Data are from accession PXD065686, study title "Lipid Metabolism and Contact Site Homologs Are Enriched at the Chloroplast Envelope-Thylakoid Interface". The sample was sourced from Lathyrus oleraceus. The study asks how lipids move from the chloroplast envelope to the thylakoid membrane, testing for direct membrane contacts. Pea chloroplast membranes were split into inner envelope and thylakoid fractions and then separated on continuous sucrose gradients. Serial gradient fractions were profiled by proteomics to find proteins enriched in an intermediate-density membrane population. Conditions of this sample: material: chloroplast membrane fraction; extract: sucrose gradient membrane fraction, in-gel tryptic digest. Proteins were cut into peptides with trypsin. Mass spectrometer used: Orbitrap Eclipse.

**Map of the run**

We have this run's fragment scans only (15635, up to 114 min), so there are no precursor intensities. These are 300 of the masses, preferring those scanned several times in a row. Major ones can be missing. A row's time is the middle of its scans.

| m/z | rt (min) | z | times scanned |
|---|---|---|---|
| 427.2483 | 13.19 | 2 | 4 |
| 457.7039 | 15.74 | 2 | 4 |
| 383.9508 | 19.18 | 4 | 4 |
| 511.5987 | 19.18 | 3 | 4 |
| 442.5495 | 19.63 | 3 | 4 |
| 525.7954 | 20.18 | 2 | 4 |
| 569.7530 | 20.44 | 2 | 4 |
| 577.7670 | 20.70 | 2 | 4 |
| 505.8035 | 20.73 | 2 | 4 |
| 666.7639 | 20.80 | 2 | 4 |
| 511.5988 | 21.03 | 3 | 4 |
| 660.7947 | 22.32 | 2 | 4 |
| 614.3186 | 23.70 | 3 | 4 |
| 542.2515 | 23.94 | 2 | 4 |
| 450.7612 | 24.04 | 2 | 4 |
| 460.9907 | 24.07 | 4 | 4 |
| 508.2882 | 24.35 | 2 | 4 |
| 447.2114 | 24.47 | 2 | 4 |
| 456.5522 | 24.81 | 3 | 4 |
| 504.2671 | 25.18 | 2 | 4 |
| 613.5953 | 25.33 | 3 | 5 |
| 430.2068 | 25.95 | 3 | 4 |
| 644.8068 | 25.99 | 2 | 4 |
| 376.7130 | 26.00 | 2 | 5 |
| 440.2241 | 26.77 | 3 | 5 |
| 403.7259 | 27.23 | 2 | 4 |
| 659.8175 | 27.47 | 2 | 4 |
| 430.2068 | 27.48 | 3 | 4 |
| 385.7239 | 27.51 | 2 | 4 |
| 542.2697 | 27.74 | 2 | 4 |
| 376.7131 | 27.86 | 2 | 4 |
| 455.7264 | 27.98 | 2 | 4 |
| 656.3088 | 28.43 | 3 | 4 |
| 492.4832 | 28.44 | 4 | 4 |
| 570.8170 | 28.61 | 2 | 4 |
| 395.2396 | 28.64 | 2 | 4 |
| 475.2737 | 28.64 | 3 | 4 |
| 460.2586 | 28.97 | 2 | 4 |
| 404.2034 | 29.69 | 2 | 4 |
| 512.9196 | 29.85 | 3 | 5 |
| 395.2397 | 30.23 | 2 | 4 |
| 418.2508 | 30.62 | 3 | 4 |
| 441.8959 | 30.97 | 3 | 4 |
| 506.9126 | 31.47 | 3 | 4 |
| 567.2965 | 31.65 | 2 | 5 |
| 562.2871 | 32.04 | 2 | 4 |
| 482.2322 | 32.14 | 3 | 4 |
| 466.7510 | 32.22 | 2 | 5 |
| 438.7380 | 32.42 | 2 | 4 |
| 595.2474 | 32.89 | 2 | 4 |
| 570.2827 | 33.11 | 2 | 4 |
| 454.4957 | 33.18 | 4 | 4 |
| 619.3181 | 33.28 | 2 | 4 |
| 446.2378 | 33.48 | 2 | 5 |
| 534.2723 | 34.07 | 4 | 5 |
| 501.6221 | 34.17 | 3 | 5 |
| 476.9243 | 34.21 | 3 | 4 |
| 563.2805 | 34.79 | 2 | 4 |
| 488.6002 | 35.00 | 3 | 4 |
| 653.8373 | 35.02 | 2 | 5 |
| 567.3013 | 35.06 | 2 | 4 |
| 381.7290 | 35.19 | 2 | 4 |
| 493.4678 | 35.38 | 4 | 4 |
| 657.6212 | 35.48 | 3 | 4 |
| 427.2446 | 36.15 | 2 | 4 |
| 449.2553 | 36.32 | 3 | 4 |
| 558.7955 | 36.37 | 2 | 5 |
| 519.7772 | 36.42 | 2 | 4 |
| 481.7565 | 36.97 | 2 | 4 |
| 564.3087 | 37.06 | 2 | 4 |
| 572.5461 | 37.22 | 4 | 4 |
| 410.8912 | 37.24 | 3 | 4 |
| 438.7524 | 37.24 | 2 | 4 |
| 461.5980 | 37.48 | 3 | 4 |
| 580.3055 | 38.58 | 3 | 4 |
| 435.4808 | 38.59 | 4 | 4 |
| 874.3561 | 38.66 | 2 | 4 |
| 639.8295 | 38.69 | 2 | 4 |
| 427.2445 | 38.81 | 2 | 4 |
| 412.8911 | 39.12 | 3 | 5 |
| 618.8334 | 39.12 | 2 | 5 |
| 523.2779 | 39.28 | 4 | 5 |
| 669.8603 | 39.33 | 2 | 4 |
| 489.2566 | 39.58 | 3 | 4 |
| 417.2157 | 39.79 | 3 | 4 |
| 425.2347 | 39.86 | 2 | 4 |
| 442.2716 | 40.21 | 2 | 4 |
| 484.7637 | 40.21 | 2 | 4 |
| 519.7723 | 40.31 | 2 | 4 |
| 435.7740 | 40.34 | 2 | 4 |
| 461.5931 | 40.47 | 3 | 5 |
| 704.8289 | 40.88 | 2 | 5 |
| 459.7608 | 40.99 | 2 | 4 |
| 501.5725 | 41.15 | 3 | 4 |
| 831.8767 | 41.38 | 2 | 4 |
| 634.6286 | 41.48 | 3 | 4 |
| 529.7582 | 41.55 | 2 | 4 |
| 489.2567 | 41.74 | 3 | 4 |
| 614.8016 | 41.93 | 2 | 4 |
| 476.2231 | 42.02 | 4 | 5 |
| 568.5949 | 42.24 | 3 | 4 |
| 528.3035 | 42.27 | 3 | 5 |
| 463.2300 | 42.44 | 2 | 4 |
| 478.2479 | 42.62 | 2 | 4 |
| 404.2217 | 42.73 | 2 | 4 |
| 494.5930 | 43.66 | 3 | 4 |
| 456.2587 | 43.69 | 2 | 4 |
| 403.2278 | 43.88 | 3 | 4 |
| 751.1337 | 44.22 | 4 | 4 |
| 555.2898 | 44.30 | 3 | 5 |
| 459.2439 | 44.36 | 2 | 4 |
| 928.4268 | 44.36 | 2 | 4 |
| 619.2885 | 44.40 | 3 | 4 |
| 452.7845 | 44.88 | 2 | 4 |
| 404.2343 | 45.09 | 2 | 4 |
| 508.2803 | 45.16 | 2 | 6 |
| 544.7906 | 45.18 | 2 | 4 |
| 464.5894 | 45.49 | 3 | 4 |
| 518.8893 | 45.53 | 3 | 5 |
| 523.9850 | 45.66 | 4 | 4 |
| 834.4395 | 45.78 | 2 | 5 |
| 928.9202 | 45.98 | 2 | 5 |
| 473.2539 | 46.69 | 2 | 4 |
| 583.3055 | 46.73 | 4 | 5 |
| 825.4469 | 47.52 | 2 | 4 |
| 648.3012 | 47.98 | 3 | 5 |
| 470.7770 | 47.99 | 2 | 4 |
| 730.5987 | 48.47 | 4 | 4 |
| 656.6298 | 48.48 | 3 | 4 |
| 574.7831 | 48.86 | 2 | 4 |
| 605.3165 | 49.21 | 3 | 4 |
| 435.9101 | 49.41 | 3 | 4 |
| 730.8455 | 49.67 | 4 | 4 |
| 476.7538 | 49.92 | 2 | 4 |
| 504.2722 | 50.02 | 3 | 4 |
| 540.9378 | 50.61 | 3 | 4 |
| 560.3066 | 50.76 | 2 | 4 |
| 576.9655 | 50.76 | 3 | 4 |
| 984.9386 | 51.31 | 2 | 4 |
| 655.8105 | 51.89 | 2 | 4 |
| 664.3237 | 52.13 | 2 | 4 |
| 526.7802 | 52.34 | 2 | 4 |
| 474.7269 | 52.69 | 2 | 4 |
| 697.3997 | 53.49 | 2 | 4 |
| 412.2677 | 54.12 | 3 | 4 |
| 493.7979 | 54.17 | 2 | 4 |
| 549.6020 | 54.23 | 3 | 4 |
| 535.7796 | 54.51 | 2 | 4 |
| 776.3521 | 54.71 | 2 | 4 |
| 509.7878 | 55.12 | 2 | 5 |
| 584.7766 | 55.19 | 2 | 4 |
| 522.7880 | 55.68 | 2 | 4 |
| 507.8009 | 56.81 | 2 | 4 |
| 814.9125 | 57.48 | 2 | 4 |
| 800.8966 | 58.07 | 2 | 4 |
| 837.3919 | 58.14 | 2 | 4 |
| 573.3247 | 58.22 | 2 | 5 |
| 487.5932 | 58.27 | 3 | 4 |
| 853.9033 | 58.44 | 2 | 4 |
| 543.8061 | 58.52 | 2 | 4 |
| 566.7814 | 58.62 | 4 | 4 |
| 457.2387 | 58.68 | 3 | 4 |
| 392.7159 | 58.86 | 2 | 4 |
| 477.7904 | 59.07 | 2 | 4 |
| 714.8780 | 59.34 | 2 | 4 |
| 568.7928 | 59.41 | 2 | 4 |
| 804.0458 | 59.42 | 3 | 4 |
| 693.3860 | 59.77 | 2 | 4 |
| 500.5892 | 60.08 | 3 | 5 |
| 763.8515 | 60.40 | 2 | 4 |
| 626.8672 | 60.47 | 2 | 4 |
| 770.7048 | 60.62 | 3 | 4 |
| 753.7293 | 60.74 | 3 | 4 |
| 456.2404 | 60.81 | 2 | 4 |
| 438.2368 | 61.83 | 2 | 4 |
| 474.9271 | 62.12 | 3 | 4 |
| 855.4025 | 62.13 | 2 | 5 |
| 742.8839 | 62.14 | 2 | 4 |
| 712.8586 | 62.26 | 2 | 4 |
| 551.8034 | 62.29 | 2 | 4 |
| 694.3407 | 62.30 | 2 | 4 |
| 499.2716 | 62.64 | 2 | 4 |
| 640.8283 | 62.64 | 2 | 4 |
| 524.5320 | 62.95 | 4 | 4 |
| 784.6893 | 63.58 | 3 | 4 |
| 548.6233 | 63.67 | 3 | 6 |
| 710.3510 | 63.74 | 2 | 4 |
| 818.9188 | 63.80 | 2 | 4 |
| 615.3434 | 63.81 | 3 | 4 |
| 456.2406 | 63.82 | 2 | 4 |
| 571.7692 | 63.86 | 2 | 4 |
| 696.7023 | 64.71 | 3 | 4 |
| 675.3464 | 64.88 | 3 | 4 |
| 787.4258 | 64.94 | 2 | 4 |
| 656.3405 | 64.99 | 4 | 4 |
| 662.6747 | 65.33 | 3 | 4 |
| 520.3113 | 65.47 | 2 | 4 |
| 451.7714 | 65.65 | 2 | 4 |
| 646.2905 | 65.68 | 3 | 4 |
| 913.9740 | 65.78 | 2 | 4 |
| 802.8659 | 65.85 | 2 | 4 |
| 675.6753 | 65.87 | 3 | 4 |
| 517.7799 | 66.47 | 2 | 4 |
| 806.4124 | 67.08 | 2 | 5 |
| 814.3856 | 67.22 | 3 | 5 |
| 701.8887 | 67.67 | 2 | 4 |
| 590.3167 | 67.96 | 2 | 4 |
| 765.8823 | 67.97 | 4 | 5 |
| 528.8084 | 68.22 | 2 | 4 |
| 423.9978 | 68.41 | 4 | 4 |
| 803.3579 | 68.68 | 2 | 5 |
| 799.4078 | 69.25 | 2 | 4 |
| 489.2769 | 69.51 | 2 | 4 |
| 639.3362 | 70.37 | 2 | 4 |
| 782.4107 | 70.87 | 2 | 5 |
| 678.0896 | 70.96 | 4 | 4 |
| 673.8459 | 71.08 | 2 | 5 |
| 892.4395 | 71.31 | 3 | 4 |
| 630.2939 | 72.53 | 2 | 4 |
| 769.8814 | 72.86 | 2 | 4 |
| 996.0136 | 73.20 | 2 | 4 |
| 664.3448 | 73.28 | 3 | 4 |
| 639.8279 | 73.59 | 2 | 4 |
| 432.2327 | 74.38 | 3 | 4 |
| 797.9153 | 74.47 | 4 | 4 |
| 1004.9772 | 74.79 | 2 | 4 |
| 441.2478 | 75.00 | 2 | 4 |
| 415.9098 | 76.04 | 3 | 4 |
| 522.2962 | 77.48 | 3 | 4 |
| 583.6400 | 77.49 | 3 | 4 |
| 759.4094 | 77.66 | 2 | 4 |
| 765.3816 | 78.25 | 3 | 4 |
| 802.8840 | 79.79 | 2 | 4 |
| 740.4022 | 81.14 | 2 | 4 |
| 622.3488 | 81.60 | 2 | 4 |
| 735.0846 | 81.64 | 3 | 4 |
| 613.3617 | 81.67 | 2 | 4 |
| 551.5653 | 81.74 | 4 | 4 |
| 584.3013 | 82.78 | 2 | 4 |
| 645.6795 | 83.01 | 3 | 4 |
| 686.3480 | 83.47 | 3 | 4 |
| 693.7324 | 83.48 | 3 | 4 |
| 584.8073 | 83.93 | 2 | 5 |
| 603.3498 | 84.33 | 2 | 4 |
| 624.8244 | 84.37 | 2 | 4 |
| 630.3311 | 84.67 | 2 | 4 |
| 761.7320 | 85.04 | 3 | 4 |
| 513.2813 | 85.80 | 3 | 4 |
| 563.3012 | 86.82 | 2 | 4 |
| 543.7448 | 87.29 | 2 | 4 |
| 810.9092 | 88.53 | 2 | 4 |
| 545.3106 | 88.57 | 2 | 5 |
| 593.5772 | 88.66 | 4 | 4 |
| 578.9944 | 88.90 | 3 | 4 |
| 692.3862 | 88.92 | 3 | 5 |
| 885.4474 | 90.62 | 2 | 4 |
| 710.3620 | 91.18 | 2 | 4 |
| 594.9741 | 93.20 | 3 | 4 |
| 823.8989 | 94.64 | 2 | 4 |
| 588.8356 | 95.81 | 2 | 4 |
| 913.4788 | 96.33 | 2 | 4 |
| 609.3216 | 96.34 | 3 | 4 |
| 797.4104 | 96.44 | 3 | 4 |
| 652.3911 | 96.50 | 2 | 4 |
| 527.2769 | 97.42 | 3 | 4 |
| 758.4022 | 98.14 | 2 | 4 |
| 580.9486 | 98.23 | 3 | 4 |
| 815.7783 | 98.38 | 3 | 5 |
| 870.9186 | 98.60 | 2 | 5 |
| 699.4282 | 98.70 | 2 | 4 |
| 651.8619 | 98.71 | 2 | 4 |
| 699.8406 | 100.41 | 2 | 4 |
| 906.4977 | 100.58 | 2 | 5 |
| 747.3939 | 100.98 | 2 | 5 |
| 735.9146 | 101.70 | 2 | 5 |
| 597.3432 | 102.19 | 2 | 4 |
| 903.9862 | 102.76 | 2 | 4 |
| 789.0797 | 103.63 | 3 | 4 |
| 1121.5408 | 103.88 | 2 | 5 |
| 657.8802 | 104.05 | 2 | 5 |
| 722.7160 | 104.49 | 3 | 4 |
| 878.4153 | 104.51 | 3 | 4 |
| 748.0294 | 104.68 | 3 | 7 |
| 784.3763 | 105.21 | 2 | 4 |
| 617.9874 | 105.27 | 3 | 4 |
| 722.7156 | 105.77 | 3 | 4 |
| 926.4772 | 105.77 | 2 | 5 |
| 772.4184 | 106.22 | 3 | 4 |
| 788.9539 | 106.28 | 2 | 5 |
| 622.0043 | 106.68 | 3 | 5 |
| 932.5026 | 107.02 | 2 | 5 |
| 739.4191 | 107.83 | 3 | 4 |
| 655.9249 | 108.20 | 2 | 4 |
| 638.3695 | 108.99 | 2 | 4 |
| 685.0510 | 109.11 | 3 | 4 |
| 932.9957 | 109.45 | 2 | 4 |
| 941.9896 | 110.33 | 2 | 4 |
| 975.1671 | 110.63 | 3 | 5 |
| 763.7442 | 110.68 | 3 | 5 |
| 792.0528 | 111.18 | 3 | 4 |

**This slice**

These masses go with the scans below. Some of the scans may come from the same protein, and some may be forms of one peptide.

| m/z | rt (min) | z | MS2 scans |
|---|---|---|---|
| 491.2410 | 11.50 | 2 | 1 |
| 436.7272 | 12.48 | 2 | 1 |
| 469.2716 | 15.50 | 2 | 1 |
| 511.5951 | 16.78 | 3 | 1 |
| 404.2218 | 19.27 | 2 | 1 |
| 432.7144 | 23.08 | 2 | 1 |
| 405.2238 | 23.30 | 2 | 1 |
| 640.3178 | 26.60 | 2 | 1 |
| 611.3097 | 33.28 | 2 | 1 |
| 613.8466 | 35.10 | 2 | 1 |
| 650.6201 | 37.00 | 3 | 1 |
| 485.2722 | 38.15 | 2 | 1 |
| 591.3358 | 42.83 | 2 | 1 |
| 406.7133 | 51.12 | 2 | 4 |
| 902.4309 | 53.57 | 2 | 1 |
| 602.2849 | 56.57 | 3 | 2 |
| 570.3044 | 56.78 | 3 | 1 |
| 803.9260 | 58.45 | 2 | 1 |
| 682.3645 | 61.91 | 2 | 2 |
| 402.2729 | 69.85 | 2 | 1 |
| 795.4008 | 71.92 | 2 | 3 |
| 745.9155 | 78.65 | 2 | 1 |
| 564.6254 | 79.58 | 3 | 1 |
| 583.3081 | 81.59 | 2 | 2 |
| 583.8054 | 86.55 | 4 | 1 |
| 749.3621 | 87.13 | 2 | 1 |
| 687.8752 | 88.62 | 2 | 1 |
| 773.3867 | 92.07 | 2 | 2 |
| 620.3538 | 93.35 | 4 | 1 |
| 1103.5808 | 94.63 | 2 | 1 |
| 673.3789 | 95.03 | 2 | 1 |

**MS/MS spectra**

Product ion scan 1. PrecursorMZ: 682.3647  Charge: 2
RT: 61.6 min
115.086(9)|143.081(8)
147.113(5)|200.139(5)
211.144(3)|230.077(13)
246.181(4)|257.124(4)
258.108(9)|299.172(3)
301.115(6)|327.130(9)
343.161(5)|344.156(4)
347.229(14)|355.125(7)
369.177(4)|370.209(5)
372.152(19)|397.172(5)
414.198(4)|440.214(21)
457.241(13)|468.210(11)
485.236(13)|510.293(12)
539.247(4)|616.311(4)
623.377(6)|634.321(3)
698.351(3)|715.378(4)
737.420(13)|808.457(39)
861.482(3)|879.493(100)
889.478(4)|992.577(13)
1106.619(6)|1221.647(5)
Interpreted peaks: 147.11 = y1+, 246.18 = y2+, 347.23 = y3+, 510.29 = y4+, 623.38 = y5+, 737.42 = y6+, 808.46 = y7+, 879.49 = y8+, 992.58 = y9+, 1106.62 = y10+, 1221.65 = y11+, 143.08 = b2+, 258.11 = b3+, 372.15 = b4+, 485.24 = b5+, 861.48 = y8-H2O+, 355.13 = b4-NH3+, 468.21 = b5-NH3+, 539.25 = b6-NH3+, 115.09 = a2+, 344.16 = a4+, 457.24 = a5+, 230.08 = internal-DN, 257.12 = internal-AAN, 299.17 = internal-NIA, 301.12 = internal-ADN, 343.16 = internal-DNI, 370.21 = internal-NIAA, 414.20 = internal-ADNI
Match: AADNIAANLYTVK - 0.99

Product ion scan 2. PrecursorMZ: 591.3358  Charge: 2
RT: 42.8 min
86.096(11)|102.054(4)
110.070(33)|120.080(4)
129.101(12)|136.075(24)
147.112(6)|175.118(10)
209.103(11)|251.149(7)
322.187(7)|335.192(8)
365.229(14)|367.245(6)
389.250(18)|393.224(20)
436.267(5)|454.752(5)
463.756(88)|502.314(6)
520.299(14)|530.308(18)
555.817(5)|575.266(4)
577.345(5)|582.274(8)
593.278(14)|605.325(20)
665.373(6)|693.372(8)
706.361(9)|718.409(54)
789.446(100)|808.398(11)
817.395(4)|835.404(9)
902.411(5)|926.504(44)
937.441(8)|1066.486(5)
Interpreted peaks: 175.12 = y1+, 389.25 = y3+, 605.33 = y5+, 718.41 = y6+, 789.45 = y7+, 926.50 = y8+, 463.76 = y8++, 520.30 = y9++, 555.82 = y10++, 393.22 = b4+, 577.35 = b6+, 454.75 = y8-H2O++, 365.23 = a4+, 209.10 = internal-HA, 251.15 = internal-IH, 322.19 = internal-AIH, 86.10 = imm(L/I), 110.07 = imm(H)
Match: AAIHALTDTLR - 0.99

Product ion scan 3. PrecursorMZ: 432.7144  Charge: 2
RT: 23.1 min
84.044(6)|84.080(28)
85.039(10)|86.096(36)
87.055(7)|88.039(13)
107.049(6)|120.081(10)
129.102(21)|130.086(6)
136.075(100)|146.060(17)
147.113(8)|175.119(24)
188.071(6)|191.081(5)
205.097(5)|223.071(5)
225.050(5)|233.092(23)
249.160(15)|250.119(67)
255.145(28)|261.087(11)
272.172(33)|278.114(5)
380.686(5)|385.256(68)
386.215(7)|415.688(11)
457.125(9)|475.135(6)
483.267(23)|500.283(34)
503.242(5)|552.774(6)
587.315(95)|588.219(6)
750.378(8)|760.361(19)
Interpreted peaks: 175.12 = y1+, 272.17 = y2+, 385.26 = y3+, 500.28 = y4+, 587.32 = y5+, 750.38 = y6+, 278.11 = b2+, 255.15 = y2-NH3+, 261.09 = b2-NH3+, 87.06 = a1+, 250.12 = a2+, 86.10 = imm(L/I), 88.04 = imm(D), 136.08 = imm(Y)
Match: NYSDLPR - 0.99

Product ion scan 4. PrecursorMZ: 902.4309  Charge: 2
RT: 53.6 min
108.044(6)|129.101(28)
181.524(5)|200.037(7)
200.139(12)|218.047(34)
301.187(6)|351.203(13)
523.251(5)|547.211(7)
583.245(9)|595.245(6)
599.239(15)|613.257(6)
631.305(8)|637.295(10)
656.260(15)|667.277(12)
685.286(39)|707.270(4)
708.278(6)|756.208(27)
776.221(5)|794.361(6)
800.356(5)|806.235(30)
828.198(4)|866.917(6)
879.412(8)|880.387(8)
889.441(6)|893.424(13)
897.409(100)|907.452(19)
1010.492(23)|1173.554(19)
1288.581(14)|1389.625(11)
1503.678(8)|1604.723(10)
Interpreted peaks: 351.20 = y3+, 523.25 = y5+, 637.30 = y6+, 800.36 = y7+, 897.41 = y8+, 1010.49 = y9+, 1173.55 = y10+, 1288.58 = y11+, 1389.63 = y12+, 1503.68 = y13+, 1604.72 = y14+, 866.92 = y15++, 200.14 = b2+, 301.19 = b3+, 631.31 = b6+, 794.36 = b7+, 907.45 = b8+, 129.10 = y1-H2O+, 880.39 = y8-NH3+, 889.44 = b8-H2O+, 893.42 = precursor-H2O++, 547.21 = internal-PYNGD
Match: AKTNTDYLPYNGDGFK - 0.99

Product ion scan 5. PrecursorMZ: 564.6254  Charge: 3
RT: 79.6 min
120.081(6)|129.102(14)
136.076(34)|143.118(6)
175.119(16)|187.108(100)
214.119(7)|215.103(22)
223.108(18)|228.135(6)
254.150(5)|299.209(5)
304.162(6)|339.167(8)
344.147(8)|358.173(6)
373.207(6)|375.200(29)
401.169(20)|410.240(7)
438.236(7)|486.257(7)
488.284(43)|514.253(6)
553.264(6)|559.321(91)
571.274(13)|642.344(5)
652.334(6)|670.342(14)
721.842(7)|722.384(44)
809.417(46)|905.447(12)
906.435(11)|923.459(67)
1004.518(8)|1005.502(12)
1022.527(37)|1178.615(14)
Interpreted peaks: 175.12 = y1+, 304.16 = y2+, 375.20 = y3+, 488.28 = y4+, 559.32 = y5+, 722.38 = y6+, 809.42 = y7+, 923.46 = y8+, 1022.53 = y9+, 1178.62 = y11+, 215.10 = b2+, 344.15 = b3+, 401.17 = b4+, 514.25 = b5+, 571.27 = b6+, 670.34 = b7+, 358.17 = y3-NH3+, 905.45 = y8-H2O+, 906.44 = y8-NH3+, 1004.52 = y9-H2O+, 1005.50 = y9-NH3+, 553.26 = b6-H2O+, 652.33 = b7-H2O+, 187.11 = a2+, 486.26 = a5+, 642.34 = a7+, 214.12 = internal-VN, 228.14 = internal-GIG, 136.08 = imm(Y)
Match: DVEGIGVVNSYALAER - 0.99

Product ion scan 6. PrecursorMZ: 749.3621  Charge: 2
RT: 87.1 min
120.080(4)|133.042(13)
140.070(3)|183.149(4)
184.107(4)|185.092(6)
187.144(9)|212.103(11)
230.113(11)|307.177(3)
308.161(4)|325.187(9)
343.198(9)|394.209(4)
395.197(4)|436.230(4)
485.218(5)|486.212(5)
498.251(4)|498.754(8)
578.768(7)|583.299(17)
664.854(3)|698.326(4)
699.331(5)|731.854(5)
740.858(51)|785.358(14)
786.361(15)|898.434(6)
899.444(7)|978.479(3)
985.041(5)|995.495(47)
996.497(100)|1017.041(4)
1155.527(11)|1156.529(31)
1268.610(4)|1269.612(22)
Interpreted peaks: 436.23 = y4+, 583.30 = y5+, 698.33 = y6+, 785.36 = y7+, 898.43 = y8+, 995.50 = y9+, 498.25 = y9++, 1155.53 = y10+, 1268.61 = y11+, 230.11 = b2+, 343.20 = b3+, 212.10 = b2-H2O+, 325.19 = b3-H2O+, 485.22 = b4-H2O+, 120.08 = imm(F), 133.04 = imm(C(cam))
Match: QTLC(cam)PLSDFGFGR - 0.99

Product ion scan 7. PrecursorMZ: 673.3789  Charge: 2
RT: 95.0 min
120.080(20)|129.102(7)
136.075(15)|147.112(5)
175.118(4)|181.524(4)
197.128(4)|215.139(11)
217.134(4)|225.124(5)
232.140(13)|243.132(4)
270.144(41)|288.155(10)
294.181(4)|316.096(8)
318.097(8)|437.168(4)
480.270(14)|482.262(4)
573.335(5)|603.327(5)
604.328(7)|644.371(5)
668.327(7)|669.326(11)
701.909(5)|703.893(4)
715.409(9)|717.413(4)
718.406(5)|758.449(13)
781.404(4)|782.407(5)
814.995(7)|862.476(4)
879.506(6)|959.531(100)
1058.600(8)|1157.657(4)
Interpreted peaks: 175.12 = y1+, 232.14 = y2+, 573.34 = y5+, 644.37 = y6+, 715.41 = y7+, 862.48 = y8+, 959.53 = y9+, 480.27 = y9++, 1058.60 = y10+, 1157.66 = y11+, 288.16 = b3+, 270.14 = b3-H2O+, 197.13 = internal-VP, 120.08 = imm(F)
Match: TSVVPFAAILDGR - 0.99

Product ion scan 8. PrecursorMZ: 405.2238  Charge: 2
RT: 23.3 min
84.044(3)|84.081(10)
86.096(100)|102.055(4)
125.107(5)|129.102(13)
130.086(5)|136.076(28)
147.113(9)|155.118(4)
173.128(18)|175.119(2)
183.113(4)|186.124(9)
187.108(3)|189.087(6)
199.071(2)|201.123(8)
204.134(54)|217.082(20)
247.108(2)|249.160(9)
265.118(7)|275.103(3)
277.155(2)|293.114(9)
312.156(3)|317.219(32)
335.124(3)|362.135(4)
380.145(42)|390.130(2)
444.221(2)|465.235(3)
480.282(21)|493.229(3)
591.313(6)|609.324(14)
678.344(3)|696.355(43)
Interpreted peaks: 147.11 = y1+, 204.13 = y2+, 317.22 = y3+, 480.28 = y4+, 609.32 = y5+, 696.36 = y6+, 201.12 = b2+, 493.23 = b4+, 129.10 = y1-H2O+, 130.09 = y1-NH3+, 186.12 = y2-H2O+, 187.11 = y2-NH3+, 591.31 = y5-H2O+, 678.34 = y6-H2O+, 183.11 = b2-H2O+, 312.16 = b3-H2O+, 173.13 = a2+, 465.24 = a4+, 189.09 = internal-SE-CO, 199.07 = internal-SE-H2O, 217.08 = internal-SE, 249.16 = internal-YI-CO, 265.12 = internal-EY-CO, 275.10 = internal-EY-H2O, 277.16 = internal-YI, 293.11 = internal-EY, 362.14 = internal-SEY-H2O, 380.15 = internal-SEY, 84.04 = imm(E-H2O), 84.08 = imm(K-NH3), 86.10 = imm(L/I), 102.06 = imm(E), 136.08 = imm(Y)
Match: LSEYIGK - 0.99

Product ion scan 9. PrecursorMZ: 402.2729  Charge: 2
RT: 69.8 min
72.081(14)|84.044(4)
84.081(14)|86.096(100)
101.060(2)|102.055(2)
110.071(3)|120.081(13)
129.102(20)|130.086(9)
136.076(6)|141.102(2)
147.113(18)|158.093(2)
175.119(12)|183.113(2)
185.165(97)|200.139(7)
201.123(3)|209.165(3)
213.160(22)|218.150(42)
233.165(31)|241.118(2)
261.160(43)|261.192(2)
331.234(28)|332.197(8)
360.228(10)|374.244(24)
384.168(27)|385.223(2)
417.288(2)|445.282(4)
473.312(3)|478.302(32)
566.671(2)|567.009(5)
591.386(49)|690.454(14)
Interpreted peaks: 147.11 = y1+, 218.15 = y2+, 331.23 = y3+, 478.30 = y4+, 591.39 = y5+, 690.45 = y6+, 213.16 = b2+, 473.31 = b4+, 129.10 = y1-H2O+, 130.09 = y1-NH3+, 200.14 = y2-H2O+, 201.12 = y2-NH3+, 185.17 = a2+, 233.17 = internal-IF-CO, 261.16 = internal-IF, 332.20 = internal-FLA, 360.23 = internal-VIF, 374.24 = internal-IFL, 445.28 = internal-IFLA, 72.08 = imm(V), 84.08 = imm(K-NH3), 86.10 = imm(L/I), 120.08 = imm(F)
Match: LVIFLAK - 0.99

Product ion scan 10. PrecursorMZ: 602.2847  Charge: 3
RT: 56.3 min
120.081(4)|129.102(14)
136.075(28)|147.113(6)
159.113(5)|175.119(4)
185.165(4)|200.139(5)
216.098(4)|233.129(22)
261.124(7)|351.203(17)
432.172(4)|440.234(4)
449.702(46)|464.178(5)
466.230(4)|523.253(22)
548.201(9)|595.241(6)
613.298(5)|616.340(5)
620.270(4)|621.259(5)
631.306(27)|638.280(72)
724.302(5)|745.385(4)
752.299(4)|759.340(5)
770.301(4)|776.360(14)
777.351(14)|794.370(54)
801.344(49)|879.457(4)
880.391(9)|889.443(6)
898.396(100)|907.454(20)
Against scan 4, this peptide measures about 0.99 Da heavier. Recurring here: that scan's b2+, b6+, b7+, b8+, y3+ and y5+. Shifted by that mass: scan 4's y6+ to 638.28, y7+ to 801.34, y8+ to 898.40.
Interpreted peaks: 147.11 = y1+, 351.20 = y3+, 466.23 = y4+, 523.25 = y5+, 638.28 = y6+, 801.34 = y7+, 898.40 = y8+, 449.70 = y8++, 200.14 = b2+, 631.31 = b6+, 794.37 = b7+, 907.45 = b8+, 129.10 = y1-H2O+, 620.27 = y6-H2O+, 621.26 = y6-NH3+, 880.39 = y8-H2O+, 613.30 = b6-H2O+, 776.36 = b7-H2O+, 777.35 = b7-NH3+, 889.44 = b8-H2O+, 879.46 = a8+, 216.10 = internal-TN, 233.13 = internal-PY-CO, 261.12 = internal-PY, 432.17 = internal-TNTD, 548.20 = internal-PYN(deam)GD, 120.08 = imm(F), 136.08 = imm(Y)
Match: AKTNTDYLPYN(deam)GDGFK - 0.99

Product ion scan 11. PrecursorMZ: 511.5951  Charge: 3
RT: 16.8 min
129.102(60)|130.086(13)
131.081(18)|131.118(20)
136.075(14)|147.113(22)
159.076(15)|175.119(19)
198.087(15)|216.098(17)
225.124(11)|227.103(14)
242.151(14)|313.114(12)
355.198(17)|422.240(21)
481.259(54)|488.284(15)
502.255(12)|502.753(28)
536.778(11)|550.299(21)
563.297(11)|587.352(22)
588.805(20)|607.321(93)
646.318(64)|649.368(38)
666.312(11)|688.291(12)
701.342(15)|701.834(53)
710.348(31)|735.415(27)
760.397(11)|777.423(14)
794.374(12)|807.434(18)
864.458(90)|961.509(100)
Interpreted peaks: 175.12 = y1+, 607.32 = y5+, 735.42 = y6+, 864.46 = y7+, 961.51 = y8+, 481.26 = y8++, 588.81 = y10++, 646.32 = y11++, 710.35 = y12++, 242.15 = b2+, 536.78 = y9-NH3++, 701.34 = y12-H2O++, 701.83 = y12-NH3++, 225.12 = b2-NH3+, 198.09 = internal-SQ-H2O, 216.10 = internal-SQ, 227.10 = internal-PE, 355.20 = internal-PEK, 136.08 = imm(Y)
Match: LQDSQPEKPYTAR - 0.99

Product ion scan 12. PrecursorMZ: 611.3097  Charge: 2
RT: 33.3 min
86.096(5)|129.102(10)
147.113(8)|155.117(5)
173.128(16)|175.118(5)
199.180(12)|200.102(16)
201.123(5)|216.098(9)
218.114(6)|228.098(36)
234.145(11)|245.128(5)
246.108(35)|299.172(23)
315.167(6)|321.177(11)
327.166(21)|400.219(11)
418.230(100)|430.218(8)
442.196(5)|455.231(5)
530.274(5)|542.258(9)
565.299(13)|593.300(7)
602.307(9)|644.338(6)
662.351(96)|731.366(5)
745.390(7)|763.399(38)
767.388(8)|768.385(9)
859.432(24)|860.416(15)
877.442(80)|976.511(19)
Interpreted peaks: 147.11 = y1+, 234.15 = y2+, 321.18 = y3+, 418.23 = y4+, 565.30 = y5+, 662.35 = y6+, 763.40 = y7+, 877.44 = y8+, 976.51 = y9+, 246.11 = b3+, 129.10 = y1-H2O+, 400.22 = y4-H2O+, 644.34 = y6-H2O+, 745.39 = y7-H2O+, 859.43 = y8-H2O+, 860.42 = y8-NH3+, 430.22 = y8-H2O++, 530.27 = y10-H2O++, 228.10 = b3-H2O+, 327.17 = b4-H2O+, 442.20 = b5-NH3+, 542.26 = b6-H2O+, 218.11 = a3+, 602.31 = precursor-H2O++, 173.13 = internal-TV-CO, 201.12 = internal-TV, 216.10 = internal-NT, 245.13 = internal-PF, 315.17 = internal-TVN
Match: SGTVNTPFPSSK - 0.99

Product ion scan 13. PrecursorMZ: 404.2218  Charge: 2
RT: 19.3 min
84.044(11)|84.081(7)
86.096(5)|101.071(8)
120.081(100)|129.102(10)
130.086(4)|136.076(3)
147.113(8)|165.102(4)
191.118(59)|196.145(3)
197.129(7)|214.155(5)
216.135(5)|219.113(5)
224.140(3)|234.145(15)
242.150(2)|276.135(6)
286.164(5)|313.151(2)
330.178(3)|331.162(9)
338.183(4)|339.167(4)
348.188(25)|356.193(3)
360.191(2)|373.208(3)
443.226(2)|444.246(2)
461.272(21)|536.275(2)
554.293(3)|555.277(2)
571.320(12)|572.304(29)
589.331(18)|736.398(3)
Interpreted peaks: 147.11 = y1+, 234.15 = y2+, 348.19 = y3+, 461.27 = y4+, 589.33 = y5+, 736.40 = y6+, 219.11 = b2+, 129.10 = y1-H2O+, 130.09 = y1-NH3+, 216.14 = y2-H2O+, 330.18 = y3-H2O+, 331.16 = y3-NH3+, 444.25 = y4-NH3+, 571.32 = y5-H2O+, 572.30 = y5-NH3+, 286.16 = y5-H2O++, 360.19 = y6-NH3++, 443.23 = b4-NH3+, 191.12 = a2+, 214.16 = internal-QI-CO, 242.15 = internal-QI, 276.14 = internal-FQ, 356.19 = internal-QIN, 84.04 = imm(Q-NH3), 84.08 = imm(K-NH3), 86.10 = imm(L/I), 101.07 = imm(Q), 120.08 = imm(F)
Match: AFQINSK - 0.99

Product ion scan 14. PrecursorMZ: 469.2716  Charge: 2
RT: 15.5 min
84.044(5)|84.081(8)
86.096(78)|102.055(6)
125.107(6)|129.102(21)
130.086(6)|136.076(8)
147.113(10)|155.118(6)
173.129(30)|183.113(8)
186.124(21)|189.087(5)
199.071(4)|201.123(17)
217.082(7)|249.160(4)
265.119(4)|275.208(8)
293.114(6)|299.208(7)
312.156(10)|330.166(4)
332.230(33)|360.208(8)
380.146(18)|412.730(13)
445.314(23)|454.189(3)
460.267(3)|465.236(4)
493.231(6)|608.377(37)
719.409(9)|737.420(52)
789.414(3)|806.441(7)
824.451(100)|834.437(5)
Compared with scan 8, this peptide measures about 128.10 Da heavier. Shared peaks include that scan's b2+, b4+ and y1+. Shifted by that mass: scan 8's y2+ to 332.23 (y3+ here), y3+ to 445.31 (y4+ here), y4+ to 608.38 (y5+ here), y5+ to 737.42 (y6+ here), y6+ to 824.45 (y7+ here).
Interpreted peaks: 147.11 = y1+, 275.21 = y2+, 332.23 = y3+, 445.31 = y4+, 608.38 = y5+, 737.42 = y6+, 824.45 = y7+, 412.73 = y7++, 201.12 = b2+, 330.17 = b3+, 493.23 = b4+, 129.10 = y1-H2O+, 130.09 = y1-NH3+, 719.41 = y6-H2O+, 360.21 = y6-H2O++, 806.44 = y7-H2O+, 183.11 = b2-H2O+, 312.16 = b3-H2O+, 173.13 = a2+, 465.24 = a4+, 460.27 = precursor-H2O++, 186.12 = internal-GK, 189.09 = internal-SE-CO, 199.07 = internal-SE-H2O, 217.08 = internal-SE, 265.12 = internal-EY-CO, 293.11 = internal-EY, 299.21 = internal-IGK, 380.15 = internal-SEY, 84.04 = imm(E-H2O), 84.08 = imm(K-NH3), 86.10 = imm(L/I), 102.06 = imm(E), 136.08 = imm(Y)
Match: LSEYIGKK - 0.99

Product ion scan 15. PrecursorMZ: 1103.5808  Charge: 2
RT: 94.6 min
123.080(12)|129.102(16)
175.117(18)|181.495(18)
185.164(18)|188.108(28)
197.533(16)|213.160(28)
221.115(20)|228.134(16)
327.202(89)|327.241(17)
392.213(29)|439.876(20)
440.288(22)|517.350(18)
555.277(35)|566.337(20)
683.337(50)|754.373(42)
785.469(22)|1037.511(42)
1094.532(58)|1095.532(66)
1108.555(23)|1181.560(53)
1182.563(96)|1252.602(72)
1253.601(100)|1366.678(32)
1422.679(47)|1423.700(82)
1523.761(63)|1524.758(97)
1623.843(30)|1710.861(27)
Interpreted peaks: 392.21 = y4+, 555.28 = y5+, 683.34 = y7+, 754.37 = y8+, 1037.51 = y10+, 1094.53 = y11+, 1181.56 = y12+, 1252.60 = y13+, 1422.68 = y15+, 1523.76 = y16+, 213.16 = b2+, 327.20 = b3+, 440.29 = b4+, 129.10 = y1-H2O+, 566.34 = b6-H2O+, 185.16 = a2+, 228.13 = internal-NI, 1095.53 = y11+ isotope, 1253.60 = y13+ isotope, 1524.76 = y16+ isotope
Match: IVNIGSVTGLASGPWAGAYSASK - 0.99

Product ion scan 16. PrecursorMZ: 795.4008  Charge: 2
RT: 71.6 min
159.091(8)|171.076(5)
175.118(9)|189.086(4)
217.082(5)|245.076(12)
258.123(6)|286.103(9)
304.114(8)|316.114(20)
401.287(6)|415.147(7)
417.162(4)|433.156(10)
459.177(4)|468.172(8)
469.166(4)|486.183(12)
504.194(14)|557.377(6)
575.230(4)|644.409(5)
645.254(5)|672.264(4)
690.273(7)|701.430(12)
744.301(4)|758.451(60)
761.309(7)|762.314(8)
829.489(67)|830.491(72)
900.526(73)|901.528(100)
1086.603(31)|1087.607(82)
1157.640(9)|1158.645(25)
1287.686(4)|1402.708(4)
Interpreted peaks: 175.12 = y1+, 401.29 = y3+, 557.38 = y5+, 644.41 = y6+, 701.43 = y7+, 758.45 = y8+, 829.49 = y9+, 900.53 = y10+, 1086.60 = y11+, 1157.64 = y12+, 189.09 = b2+, 304.11 = b3+, 433.16 = b4+, 504.19 = b5+, 690.27 = b6+, 761.31 = b7+, 171.08 = b2-H2O+, 286.10 = b3-H2O+, 415.15 = b4-H2O+, 486.18 = b5-H2O+, 672.26 = b6-H2O+, 217.08 = internal-TD, 245.08 = internal-DE, 258.12 = internal-AW, 316.11 = internal-DEA, 417.16 = internal-TDEA, 159.09 = imm(W)
Match: STDEAWAAGGSGVLLR - 0.99

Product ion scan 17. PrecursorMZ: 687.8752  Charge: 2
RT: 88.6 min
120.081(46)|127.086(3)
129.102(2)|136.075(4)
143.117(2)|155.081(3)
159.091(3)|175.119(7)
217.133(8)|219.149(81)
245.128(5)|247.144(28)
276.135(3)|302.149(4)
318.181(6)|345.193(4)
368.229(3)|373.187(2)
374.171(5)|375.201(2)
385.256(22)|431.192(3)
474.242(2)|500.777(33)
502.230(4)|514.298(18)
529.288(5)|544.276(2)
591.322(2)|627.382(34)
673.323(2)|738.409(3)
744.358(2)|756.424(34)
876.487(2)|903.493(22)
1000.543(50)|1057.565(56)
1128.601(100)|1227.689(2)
Interpreted peaks: 175.12 = y1+, 385.26 = y3+, 514.30 = y4+, 627.38 = y5+, 756.42 = y6+, 903.49 = y7+, 1000.54 = y8+, 500.78 = y8++, 1057.57 = y9+, 529.29 = y9++, 1128.60 = y10+, 247.14 = b2+, 318.18 = b3+, 375.20 = b4+, 368.23 = y3-NH3+, 738.41 = y6-H2O+, 219.15 = a2+, 127.09 = internal-GP-CO, 155.08 = internal-GP, 217.13 = internal-PF-CO, 245.13 = internal-PF, 302.15 = internal-GPF, 373.19 = internal-AGPF, 374.17 = internal-PFE, 431.19 = internal-GPFE, 120.08 = imm(F)
Match: FVAGPFEIEPIR - 0.99

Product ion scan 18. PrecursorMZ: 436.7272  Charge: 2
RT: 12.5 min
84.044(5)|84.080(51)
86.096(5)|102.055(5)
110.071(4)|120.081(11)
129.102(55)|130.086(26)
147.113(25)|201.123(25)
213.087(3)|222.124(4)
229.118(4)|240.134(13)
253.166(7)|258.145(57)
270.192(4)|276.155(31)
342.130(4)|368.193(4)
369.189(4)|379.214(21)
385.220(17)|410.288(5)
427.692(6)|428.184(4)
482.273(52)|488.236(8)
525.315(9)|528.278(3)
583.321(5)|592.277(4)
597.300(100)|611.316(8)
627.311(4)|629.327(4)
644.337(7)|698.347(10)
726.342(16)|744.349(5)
Interpreted peaks: 147.11 = y1+, 276.16 = y2+, 488.24 = y4+, 644.34 = y5+, 379.21 = y6++, 229.12 = b2+, 385.22 = b3+, 482.27 = b4+, 597.30 = b5+, 726.34 = b6+, 129.10 = y1-H2O+, 130.09 = y1-NH3+, 258.15 = y2-H2O+, 627.31 = y5-NH3+, 368.19 = b3-NH3+, 201.12 = a2+, 698.35 = a6+, 213.09 = internal-PD, 270.19 = internal-LR, 342.13 = internal-PDE, 369.19 = internal-RPD, 84.04 = imm(E-H2O), 84.08 = imm(K-NH3), 86.10 = imm(L/I), 102.06 = imm(E)
Match: DLRPDEK - 0.99

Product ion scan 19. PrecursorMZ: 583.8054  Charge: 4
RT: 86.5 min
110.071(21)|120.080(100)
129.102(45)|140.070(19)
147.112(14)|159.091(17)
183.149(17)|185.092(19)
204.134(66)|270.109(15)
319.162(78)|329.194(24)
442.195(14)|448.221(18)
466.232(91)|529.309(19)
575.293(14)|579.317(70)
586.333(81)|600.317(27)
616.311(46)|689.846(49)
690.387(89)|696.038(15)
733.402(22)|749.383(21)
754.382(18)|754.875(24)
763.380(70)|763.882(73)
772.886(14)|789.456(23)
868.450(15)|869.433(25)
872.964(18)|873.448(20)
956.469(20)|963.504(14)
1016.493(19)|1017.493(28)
Interpreted peaks: no ion series assigned
Match: unidentified
Seems to contain ions of: KEWGVPGDFFGSLPGR, 3+, precursor 583.63. Ions: 329.19 = y3+, 529.31 = y5+, 586.33 = y6+, 600.32 = b5+, 733.40 = y7+

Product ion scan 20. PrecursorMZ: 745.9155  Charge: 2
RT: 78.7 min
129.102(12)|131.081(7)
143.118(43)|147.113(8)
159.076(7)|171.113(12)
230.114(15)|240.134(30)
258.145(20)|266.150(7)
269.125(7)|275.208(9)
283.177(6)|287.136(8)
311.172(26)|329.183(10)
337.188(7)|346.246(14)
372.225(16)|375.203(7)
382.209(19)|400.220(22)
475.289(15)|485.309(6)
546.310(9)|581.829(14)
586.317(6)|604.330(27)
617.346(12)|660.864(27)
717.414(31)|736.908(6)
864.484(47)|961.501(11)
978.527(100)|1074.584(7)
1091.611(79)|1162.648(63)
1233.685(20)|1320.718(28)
Interpreted peaks: 147.11 = y1+, 275.21 = y2+, 346.25 = y3+, 475.29 = y4+, 604.33 = y5+, 717.41 = y6+, 864.48 = y7+, 978.53 = y8+, 1091.61 = y9+, 546.31 = y9++, 1162.65 = y10+, 581.83 = y10++, 1233.69 = y11+, 617.35 = y11++, 1320.72 = y12+, 660.86 = y12++, 171.11 = b2+, 258.15 = b3+, 329.18 = b4+, 400.22 = b5+, 129.10 = y1-H2O+, 586.32 = y5-H2O+, 961.50 = y8-NH3+, 1074.58 = y9-NH3+, 240.13 = b3-H2O+, 311.17 = b4-H2O+, 382.21 = b5-H2O+, 143.12 = a2+, 372.23 = a5+, 736.91 = precursor-H2O++, 131.08 = internal-SA-CO, 159.08 = internal-SA, 230.11 = internal-SAA, 375.20 = internal-LNF
Match: GLSAALNFIEEAKK - 0.99

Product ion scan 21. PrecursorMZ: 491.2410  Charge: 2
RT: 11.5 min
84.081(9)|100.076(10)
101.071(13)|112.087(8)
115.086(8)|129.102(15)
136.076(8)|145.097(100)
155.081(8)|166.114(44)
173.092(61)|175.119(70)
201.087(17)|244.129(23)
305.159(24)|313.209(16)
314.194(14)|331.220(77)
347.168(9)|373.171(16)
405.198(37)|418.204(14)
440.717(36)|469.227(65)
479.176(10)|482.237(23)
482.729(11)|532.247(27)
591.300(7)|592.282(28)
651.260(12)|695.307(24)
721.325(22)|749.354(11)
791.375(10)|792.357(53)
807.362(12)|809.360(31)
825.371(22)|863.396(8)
Interpreted peaks: 175.12 = y1+, 331.22 = y2+, 305.16 = y4++, 405.20 = y6++, 440.72 = y7++, 173.09 = b2+, 244.13 = b3+, 373.17 = b4+, 651.26 = b6+, 807.36 = b7+, 313.21 = y2-H2O+, 314.19 = y2-NH3+, 591.30 = y4-H2O+, 592.28 = y4-NH3+, 721.33 = y5-NH3+, 791.38 = y6-H2O+, 792.36 = y6-NH3+, 863.40 = y7-NH3+, 155.08 = b2-H2O+, 145.10 = a2+, 482.24 = precursor-H2O++, 482.73 = precursor-NH3++, 201.09 = internal-AE, 479.18 = internal-AEYD, 112.09 = imm(R-NH3), 136.08 = imm(Y)
Match: TAAEYDRR - 0.99

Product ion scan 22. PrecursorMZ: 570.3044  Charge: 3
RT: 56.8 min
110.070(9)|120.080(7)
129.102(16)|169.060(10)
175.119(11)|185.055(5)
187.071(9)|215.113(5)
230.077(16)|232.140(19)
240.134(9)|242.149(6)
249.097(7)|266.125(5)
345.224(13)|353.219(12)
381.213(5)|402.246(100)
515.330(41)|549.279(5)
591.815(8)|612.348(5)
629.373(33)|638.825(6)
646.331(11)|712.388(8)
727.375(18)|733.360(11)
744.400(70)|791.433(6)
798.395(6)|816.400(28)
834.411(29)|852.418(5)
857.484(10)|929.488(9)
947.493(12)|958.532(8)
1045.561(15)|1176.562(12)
Interpreted peaks: 175.12 = y1+, 232.14 = y2+, 345.22 = y3+, 402.25 = y4+, 515.33 = y5+, 629.37 = y6+, 744.40 = y7+, 857.48 = y8+, 958.53 = y9+, 1045.56 = y10+, 591.82 = y11++, 712.39 = y13++, 187.07 = b2+, 852.42 = b8+, 215.11 = y2-NH3+, 612.35 = y6-NH3+, 727.38 = y7-NH3+, 169.06 = b2-H2O+, 381.21 = b4-H2O+, 646.33 = b6-H2O+, 733.36 = b7-H2O+, 834.41 = b8-H2O+, 947.49 = b9-H2O+, 1176.56 = b11-H2O+, 230.08 = internal-N(deam)N, 242.15 = internal-IQ, 266.13 = internal-QH, 110.07 = imm(H)
Match: EGVIQHSTIN(deam)NLGIGR - 0.98

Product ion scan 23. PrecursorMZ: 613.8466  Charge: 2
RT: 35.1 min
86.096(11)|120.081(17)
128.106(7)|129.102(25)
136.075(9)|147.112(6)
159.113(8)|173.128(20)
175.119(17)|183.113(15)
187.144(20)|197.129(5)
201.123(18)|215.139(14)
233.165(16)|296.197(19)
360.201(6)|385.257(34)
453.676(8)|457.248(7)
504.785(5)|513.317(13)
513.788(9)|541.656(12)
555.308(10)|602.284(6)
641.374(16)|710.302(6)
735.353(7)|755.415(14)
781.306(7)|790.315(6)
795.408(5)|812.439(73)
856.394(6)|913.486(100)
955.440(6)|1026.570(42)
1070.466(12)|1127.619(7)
Interpreted peaks: 175.12 = y1+, 385.26 = y3+, 513.32 = y4+, 641.37 = y5+, 755.42 = y6+, 812.44 = y7+, 913.49 = y8+, 457.25 = y8++, 1026.57 = y9+, 513.79 = y9++, 1127.62 = y10+, 201.12 = b2+, 795.41 = y7-NH3+, 504.79 = y9-H2O++, 555.31 = y10-H2O++, 183.11 = b2-H2O+, 296.20 = b3-H2O+, 173.13 = a2+, 187.14 = internal-TL-CO, 197.13 = internal-TL-H2O, 215.14 = internal-TL, 86.10 = imm(L/I)
Match: VTLTGNQQPLR - 0.99

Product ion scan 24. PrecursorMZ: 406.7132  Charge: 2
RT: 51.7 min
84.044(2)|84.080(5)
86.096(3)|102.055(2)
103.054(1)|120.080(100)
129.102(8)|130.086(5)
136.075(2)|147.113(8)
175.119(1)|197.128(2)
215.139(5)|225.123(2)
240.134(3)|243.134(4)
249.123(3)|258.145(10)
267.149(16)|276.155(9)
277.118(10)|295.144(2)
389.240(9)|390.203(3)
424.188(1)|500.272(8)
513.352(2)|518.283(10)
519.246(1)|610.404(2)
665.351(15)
Interpreted peaks: no ion series assigned
Match: no reliable match

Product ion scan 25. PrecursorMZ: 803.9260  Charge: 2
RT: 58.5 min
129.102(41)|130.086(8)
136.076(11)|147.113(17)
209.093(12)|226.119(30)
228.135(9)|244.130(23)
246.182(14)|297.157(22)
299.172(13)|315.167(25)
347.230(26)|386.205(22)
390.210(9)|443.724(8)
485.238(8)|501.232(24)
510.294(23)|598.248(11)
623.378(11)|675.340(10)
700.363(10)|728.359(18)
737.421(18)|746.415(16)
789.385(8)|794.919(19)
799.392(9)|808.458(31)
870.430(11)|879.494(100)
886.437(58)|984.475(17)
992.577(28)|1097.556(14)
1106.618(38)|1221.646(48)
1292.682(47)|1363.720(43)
Compared with scan 1, this peptide measures about 243.12 Da heavier. Shared peaks include scan 1's y4+, y5+, y6+, y7+, y8+, y9+, y10+ and y11+. Moved by the same mass: that scan's b2+ to 386.21 (b4+ here), b3+ to 501.23 (b5+ here), b5+ to 728.36 (b7+ here).
Interpreted peaks: 147.11 = y1+, 246.18 = y2+, 347.23 = y3+, 510.29 = y4+, 623.38 = y5+, 737.42 = y6+, 808.46 = y7+, 879.49 = y8+, 992.58 = y9+, 1106.62 = y10+, 1221.65 = y11+, 1292.68 = y12+, 1363.72 = y13+, 746.42 = y14++, 244.13 = b2+, 315.17 = b3+, 386.21 = b4+, 501.23 = b5+, 728.36 = b7+, 799.39 = b8+, 870.43 = b9+, 984.48 = b10+, 1097.56 = b11+, 129.10 = y1-H2O+, 130.09 = y1-NH3+, 226.12 = b2-H2O+, 297.16 = b3-H2O+, 598.25 = b6-NH3+, 700.36 = a7+, 794.92 = precursor-H2O++, 228.14 = internal-NI, 299.17 = internal-NIA, 136.08 = imm(Y)
Match: DKAADNIAANLYTVK - 0.99

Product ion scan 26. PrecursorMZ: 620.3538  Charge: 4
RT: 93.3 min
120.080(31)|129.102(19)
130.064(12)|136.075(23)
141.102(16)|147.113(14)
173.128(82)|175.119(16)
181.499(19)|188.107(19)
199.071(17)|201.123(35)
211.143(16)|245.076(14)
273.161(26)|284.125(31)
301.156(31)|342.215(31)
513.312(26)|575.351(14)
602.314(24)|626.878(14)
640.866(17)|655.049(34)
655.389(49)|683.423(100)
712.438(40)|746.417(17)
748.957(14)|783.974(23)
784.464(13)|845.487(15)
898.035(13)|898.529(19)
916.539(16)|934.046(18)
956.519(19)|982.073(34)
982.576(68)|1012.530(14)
Interpreted peaks: 175.12 = y1+, 683.42 = y7+, 342.22 = y7++, 783.97 = y16++, 898.04 = y18++, 982.07 = y20++, 655.05 = y20+++, 201.12 = b2+, 173.13 = a2+, 284.13 = internal-PAD, 655.39 = y20+++ isotope, 898.53 = y18++ isotope, 982.58 = y20++ isotope
Match: SLESVPADLASAIKDGKIPAAVVAR - 0.90

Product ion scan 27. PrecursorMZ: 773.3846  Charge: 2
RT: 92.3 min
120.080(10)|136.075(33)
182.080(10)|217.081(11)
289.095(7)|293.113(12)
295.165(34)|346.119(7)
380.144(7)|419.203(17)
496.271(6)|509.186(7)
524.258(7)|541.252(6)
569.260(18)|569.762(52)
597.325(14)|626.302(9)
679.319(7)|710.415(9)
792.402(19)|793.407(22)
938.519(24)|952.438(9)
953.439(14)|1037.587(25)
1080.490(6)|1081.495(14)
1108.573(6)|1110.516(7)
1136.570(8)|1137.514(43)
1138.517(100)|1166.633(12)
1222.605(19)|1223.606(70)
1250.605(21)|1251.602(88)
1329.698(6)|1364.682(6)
Interpreted peaks: 496.27 = y4+, 597.33 = y5+, 710.42 = y6+, 938.52 = y8+, 1037.59 = y9+, 1166.63 = y10+, 1329.70 = y11+, 217.08 = b2+, 380.14 = b3+, 509.19 = b4+, 120.08 = imm(F), 136.08 = imm(Y)
Match: TDYEVDLITTFTK - 0.80; alternatively TDYEVDILTTFTK - 0.15

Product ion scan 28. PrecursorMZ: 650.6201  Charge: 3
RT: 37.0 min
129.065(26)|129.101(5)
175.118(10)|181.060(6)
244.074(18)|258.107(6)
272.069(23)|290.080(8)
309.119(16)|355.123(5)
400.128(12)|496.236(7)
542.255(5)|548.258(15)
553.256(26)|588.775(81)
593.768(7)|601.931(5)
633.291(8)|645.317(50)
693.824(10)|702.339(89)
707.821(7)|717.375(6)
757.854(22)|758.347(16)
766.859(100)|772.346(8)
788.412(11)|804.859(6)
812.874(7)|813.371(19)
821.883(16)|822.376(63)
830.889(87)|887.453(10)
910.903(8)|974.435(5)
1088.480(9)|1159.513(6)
Interpreted peaks: 175.12 = y1+, 496.24 = y7++, 553.26 = y8++, 588.78 = y9++, 645.32 = y10++, 702.34 = y11++, 766.86 = y12++, 830.89 = y13++, 910.90 = y14++, 290.08 = b2+, 974.44 = y7-NH3+, 1088.48 = y8-NH3+, 1159.51 = y9-NH3+, 693.82 = y11-NH3++, 757.85 = y12-H2O++, 758.35 = y12-NH3++, 821.88 = y13-H2O++, 822.38 = y13-NH3++, 272.07 = b2-H2O+, 400.13 = b3-H2O+, 258.11 = internal-QE
Match: EC(cam)QENLANC(cam)EEELRR - 0.99

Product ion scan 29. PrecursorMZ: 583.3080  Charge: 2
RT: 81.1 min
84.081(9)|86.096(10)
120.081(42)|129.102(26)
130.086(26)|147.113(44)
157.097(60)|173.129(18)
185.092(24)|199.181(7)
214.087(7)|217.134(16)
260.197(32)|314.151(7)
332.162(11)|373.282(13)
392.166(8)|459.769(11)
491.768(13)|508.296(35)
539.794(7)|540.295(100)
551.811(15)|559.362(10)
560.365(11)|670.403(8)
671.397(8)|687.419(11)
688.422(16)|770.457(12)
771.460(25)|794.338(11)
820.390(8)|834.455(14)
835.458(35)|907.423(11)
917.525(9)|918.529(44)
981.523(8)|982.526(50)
Interpreted peaks: 147.11 = y1+, 260.20 = y2+, 373.28 = y3+, 559.36 = y4+, 687.42 = y5+, 834.46 = y6+, 981.52 = y7+, 539.79 = y8++, 185.09 = b2+, 332.16 = b3+, 129.10 = y1-H2O+, 130.09 = y1-NH3+, 770.46 = y6-CH4SO+, 917.53 = y7-CH4SO+, 314.15 = b3-H2O+, 157.10 = a2+, 392.17 = internal-PFM(ox), 84.08 = imm(K-NH3), 86.10 = imm(L/I), 120.08 = imm(F)
Match: SPFM(ox)QWLLK - 0.99

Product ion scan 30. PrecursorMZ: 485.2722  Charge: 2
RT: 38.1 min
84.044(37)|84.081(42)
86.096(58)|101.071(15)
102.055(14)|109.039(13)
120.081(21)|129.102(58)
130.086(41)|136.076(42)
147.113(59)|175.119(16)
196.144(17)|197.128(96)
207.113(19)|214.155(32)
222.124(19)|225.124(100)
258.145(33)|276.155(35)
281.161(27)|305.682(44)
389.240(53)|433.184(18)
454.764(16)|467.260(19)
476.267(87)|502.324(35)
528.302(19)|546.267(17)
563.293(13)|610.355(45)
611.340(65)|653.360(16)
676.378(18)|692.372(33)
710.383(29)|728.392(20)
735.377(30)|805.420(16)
Interpreted peaks: 175.12 = y1+, 728.39 = y6+, 710.38 = y6-H2O+, 225.12 = b2-NH3+, 101.07 = a1+, 214.16 = a2+, 476.27 = precursor-H2O++, 84.04 = imm(Q-NH3), 86.10 = imm(L/I)
Match: QLPLDDLR - 0.60; alternatively TTAHAVLEK - 0.15; alternatively something else - 0.25

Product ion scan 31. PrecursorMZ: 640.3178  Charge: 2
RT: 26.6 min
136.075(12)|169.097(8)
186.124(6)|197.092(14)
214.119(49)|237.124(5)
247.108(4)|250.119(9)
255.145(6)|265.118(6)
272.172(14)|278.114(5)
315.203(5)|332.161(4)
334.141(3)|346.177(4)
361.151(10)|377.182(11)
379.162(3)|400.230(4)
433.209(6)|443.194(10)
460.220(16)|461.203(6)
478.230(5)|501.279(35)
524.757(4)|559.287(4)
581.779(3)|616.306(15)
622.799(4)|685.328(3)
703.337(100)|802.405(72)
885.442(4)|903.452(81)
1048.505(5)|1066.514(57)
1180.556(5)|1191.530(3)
Interpreted peaks: 272.17 = y2+, 400.23 = y3+, 501.28 = y4+, 616.31 = y5+, 703.34 = y6+, 802.41 = y7+, 903.45 = y8+, 1066.51 = y9+, 1180.56 = y10+, 214.12 = b2+, 377.18 = b3+, 478.23 = b4+, 255.15 = y2-NH3+, 685.33 = y6-H2O+, 885.44 = y8-H2O+, 1048.51 = y9-H2O+, 524.76 = y9-H2O++, 581.78 = y10-H2O++, 197.09 = b2-NH3+, 460.22 = b4-H2O+, 461.20 = b4-NH3+, 559.29 = b5-H2O+, 186.12 = a2+, 237.12 = internal-YT-CO, 247.11 = internal-YT-H2O, 250.12 = internal-NY-CO, 265.12 = internal-YT, 278.11 = internal-NY, 361.15 = internal-NYT-H2O, 379.16 = internal-NYT, 136.08 = imm(Y)
Match: VNYTVSDTQPR - 0.99

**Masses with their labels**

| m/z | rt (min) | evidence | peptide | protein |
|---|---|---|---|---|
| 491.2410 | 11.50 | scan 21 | TAAEYDRR | Protein RETICULATA-RELATED 4 (A0A9D4VSL0) |
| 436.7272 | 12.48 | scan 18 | DLRPDEK | Tocopherol O-methyltransferase (A0A9D4W3I7) |
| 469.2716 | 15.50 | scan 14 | LSEYIGKK | thioredoxin-dependent peroxiredoxin (A0A9D4XUG1) |
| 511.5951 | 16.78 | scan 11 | LQDSQPEKPYTAR | AIG1-type G domain-containing protein (A0A9D4WIU8) |
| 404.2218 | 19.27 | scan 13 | AFQINSK | Protein TRIGALACTOSYLDIACYLGLYCEROL 2 (A0A9D5B2Y1) |
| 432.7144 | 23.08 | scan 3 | NYSDLPR | PURA |
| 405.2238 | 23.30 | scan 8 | LSEYIGK | thioredoxin-dependent peroxiredoxin (A0A9D4XUG1) |
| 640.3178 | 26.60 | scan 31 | VNYTVSDTQPR | AIG1-type G domain-containing protein (A0A9D4WIU8) |
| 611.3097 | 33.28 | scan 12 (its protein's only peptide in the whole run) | SGTVNTPFPSSK | Uncharacterized protein (A0A9D5ARS8) (rests on one peptide) |
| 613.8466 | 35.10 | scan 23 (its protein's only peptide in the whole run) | VTLTGNQQPLR | Nucleoid-associated protein (A0A9D4YK97) (rests on one peptide) |
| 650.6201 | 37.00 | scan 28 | EC(cam)QENLANC(cam)EEELRR | K(+) efflux antiporter 2 (A0A9D4XWH9) |
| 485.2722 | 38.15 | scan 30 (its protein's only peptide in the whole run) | QLPLDDLR (uncertain) | Metal-nicotianamine transporter ysl3 (A0A9D4WRR7), if the peptide is right (rests on one peptide) |
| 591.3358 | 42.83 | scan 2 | AAIHALTDTLR | Ketoreductase domain-containing protein (A0A9D5AHQ7) |
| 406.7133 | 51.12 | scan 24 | unassigned | - |
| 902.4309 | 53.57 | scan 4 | AKTNTDYLPYNGDGFK | PSBP |
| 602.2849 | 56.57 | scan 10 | AKTNTDYLPYN(deam)GDGFK | PSBP |
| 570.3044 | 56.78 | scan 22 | EGVIQHSTIN(deam)NLGIGR | thioredoxin-dependent peroxiredoxin (A0A9D4XUG1) |
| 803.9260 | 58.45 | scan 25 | DKAADNIAANLYTVK | Photosynthesis system II assembly factor Ycf48/Hcf136-like domain-containing protein (A0A9D4ZY36) |
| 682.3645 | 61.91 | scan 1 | AADNIAANLYTVK | Photosynthesis system II assembly factor Ycf48/Hcf136-like domain-containing protein (A0A9D4ZY36) |
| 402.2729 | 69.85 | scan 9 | LVIFLAK | Peroxisomal membrane protein PMP30B (A0A9D4ZXN0) |
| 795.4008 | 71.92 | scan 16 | STDEAWAAGGSGVLLR | Photosynthesis system II assembly factor Ycf48/Hcf136-like domain-containing protein (A0A9D4ZY36) |
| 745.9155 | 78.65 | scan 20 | GLSAALNFIEEAKK | Thylakoid lumenal 29 kDa protein (A0A9D4YA34) |
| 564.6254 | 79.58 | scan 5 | DVEGIGVVNSYALAER | Protein TRIGALACTOSYLDIACYLGLYCEROL 2 (A0A9D5B2Y1) |
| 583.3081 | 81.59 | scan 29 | SPFM(ox)QWLLK | Protein RETICULATA-RELATED 4 (A0A9D4VSL0) |
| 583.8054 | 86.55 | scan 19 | unassigned | - |
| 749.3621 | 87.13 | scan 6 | QTLC(cam)PLSDFGFGR | Protein TRIGALACTOSYLDIACYLGLYCEROL 2 (A0A9D5B2Y1) |
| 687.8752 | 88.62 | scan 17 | FVAGPFEIEPIR | Myb-like domain-containing protein (A0A9D5AGZ2) |
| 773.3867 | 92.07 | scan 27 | TDYEVDLITTFTK (I or L uncertain) | Thylakoid lumenal 29 kDa protein (A0A9D4YA34) |
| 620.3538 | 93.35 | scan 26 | SLESVPADLASAIKDGKIPAAVVAR | Protein RETICULATA-RELATED 4 (A0A9D4VSL0) |
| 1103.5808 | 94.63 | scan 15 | IVNIGSVTGLASGPWAGAYSASK | Ketoreductase domain-containing protein (A0A9D5AHQ7) |
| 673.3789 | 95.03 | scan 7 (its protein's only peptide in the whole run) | TSVVPFAAILDGR | NnrU domain-containing protein (A0A9D4VJZ3) (rests on one peptide) |

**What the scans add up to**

- Scans 1, 16 and 25: 3 peptides of Photosynthesis system II assembly factor Ycf48/Hcf136-like domain-containing protein (KIW84_074030, A0A9D4ZY36). These scans cover residues 333-348 and 359-373 of its 394 residues.
- Scans 2 and 15: 2 peptides of Ketoreductase domain-containing protein (KIW84_052652, A0A9D5AHQ7). These scans cover residues 139-172 of its 283 residues.
- Scans 5, 6 and 13: 3 peptides of Protein TRIGALACTOSYLDIACYLGLYCEROL 2 (KIW84_020685, A0A9D5B2Y1). These scans cover residues 80-92, 120-126 and 254-269 of its 387 residues.
- Scans 8, 14 and 22: 3 peptides of thioredoxin-dependent peroxiredoxin (KIW84_031243, A0A9D4XUG1). These scans cover residues 95-102 and 201-216 of its 264 residues.
- Scans 11 and 31: 2 peptides of AIG1-type G domain-containing protein (KIW84_050072, A0A9D4WIU8). These scans cover residues 426-436 and 745-757 of its 1158 residues.
- Scans 20 and 27: 2 peptides of Thylakoid lumenal 29 kDa protein (KIW84_022219, A0A9D4YA34). These scans cover residues 157-170 and 314-326 of its 353 residues.
- Scans 21, 26 and 29: 3 peptides of Protein RETICULATA-RELATED 4 (KIW84_073881, A0A9D4VSL0). These scans cover residues 114-138, 145-153 and 183-190 of its 382 residues.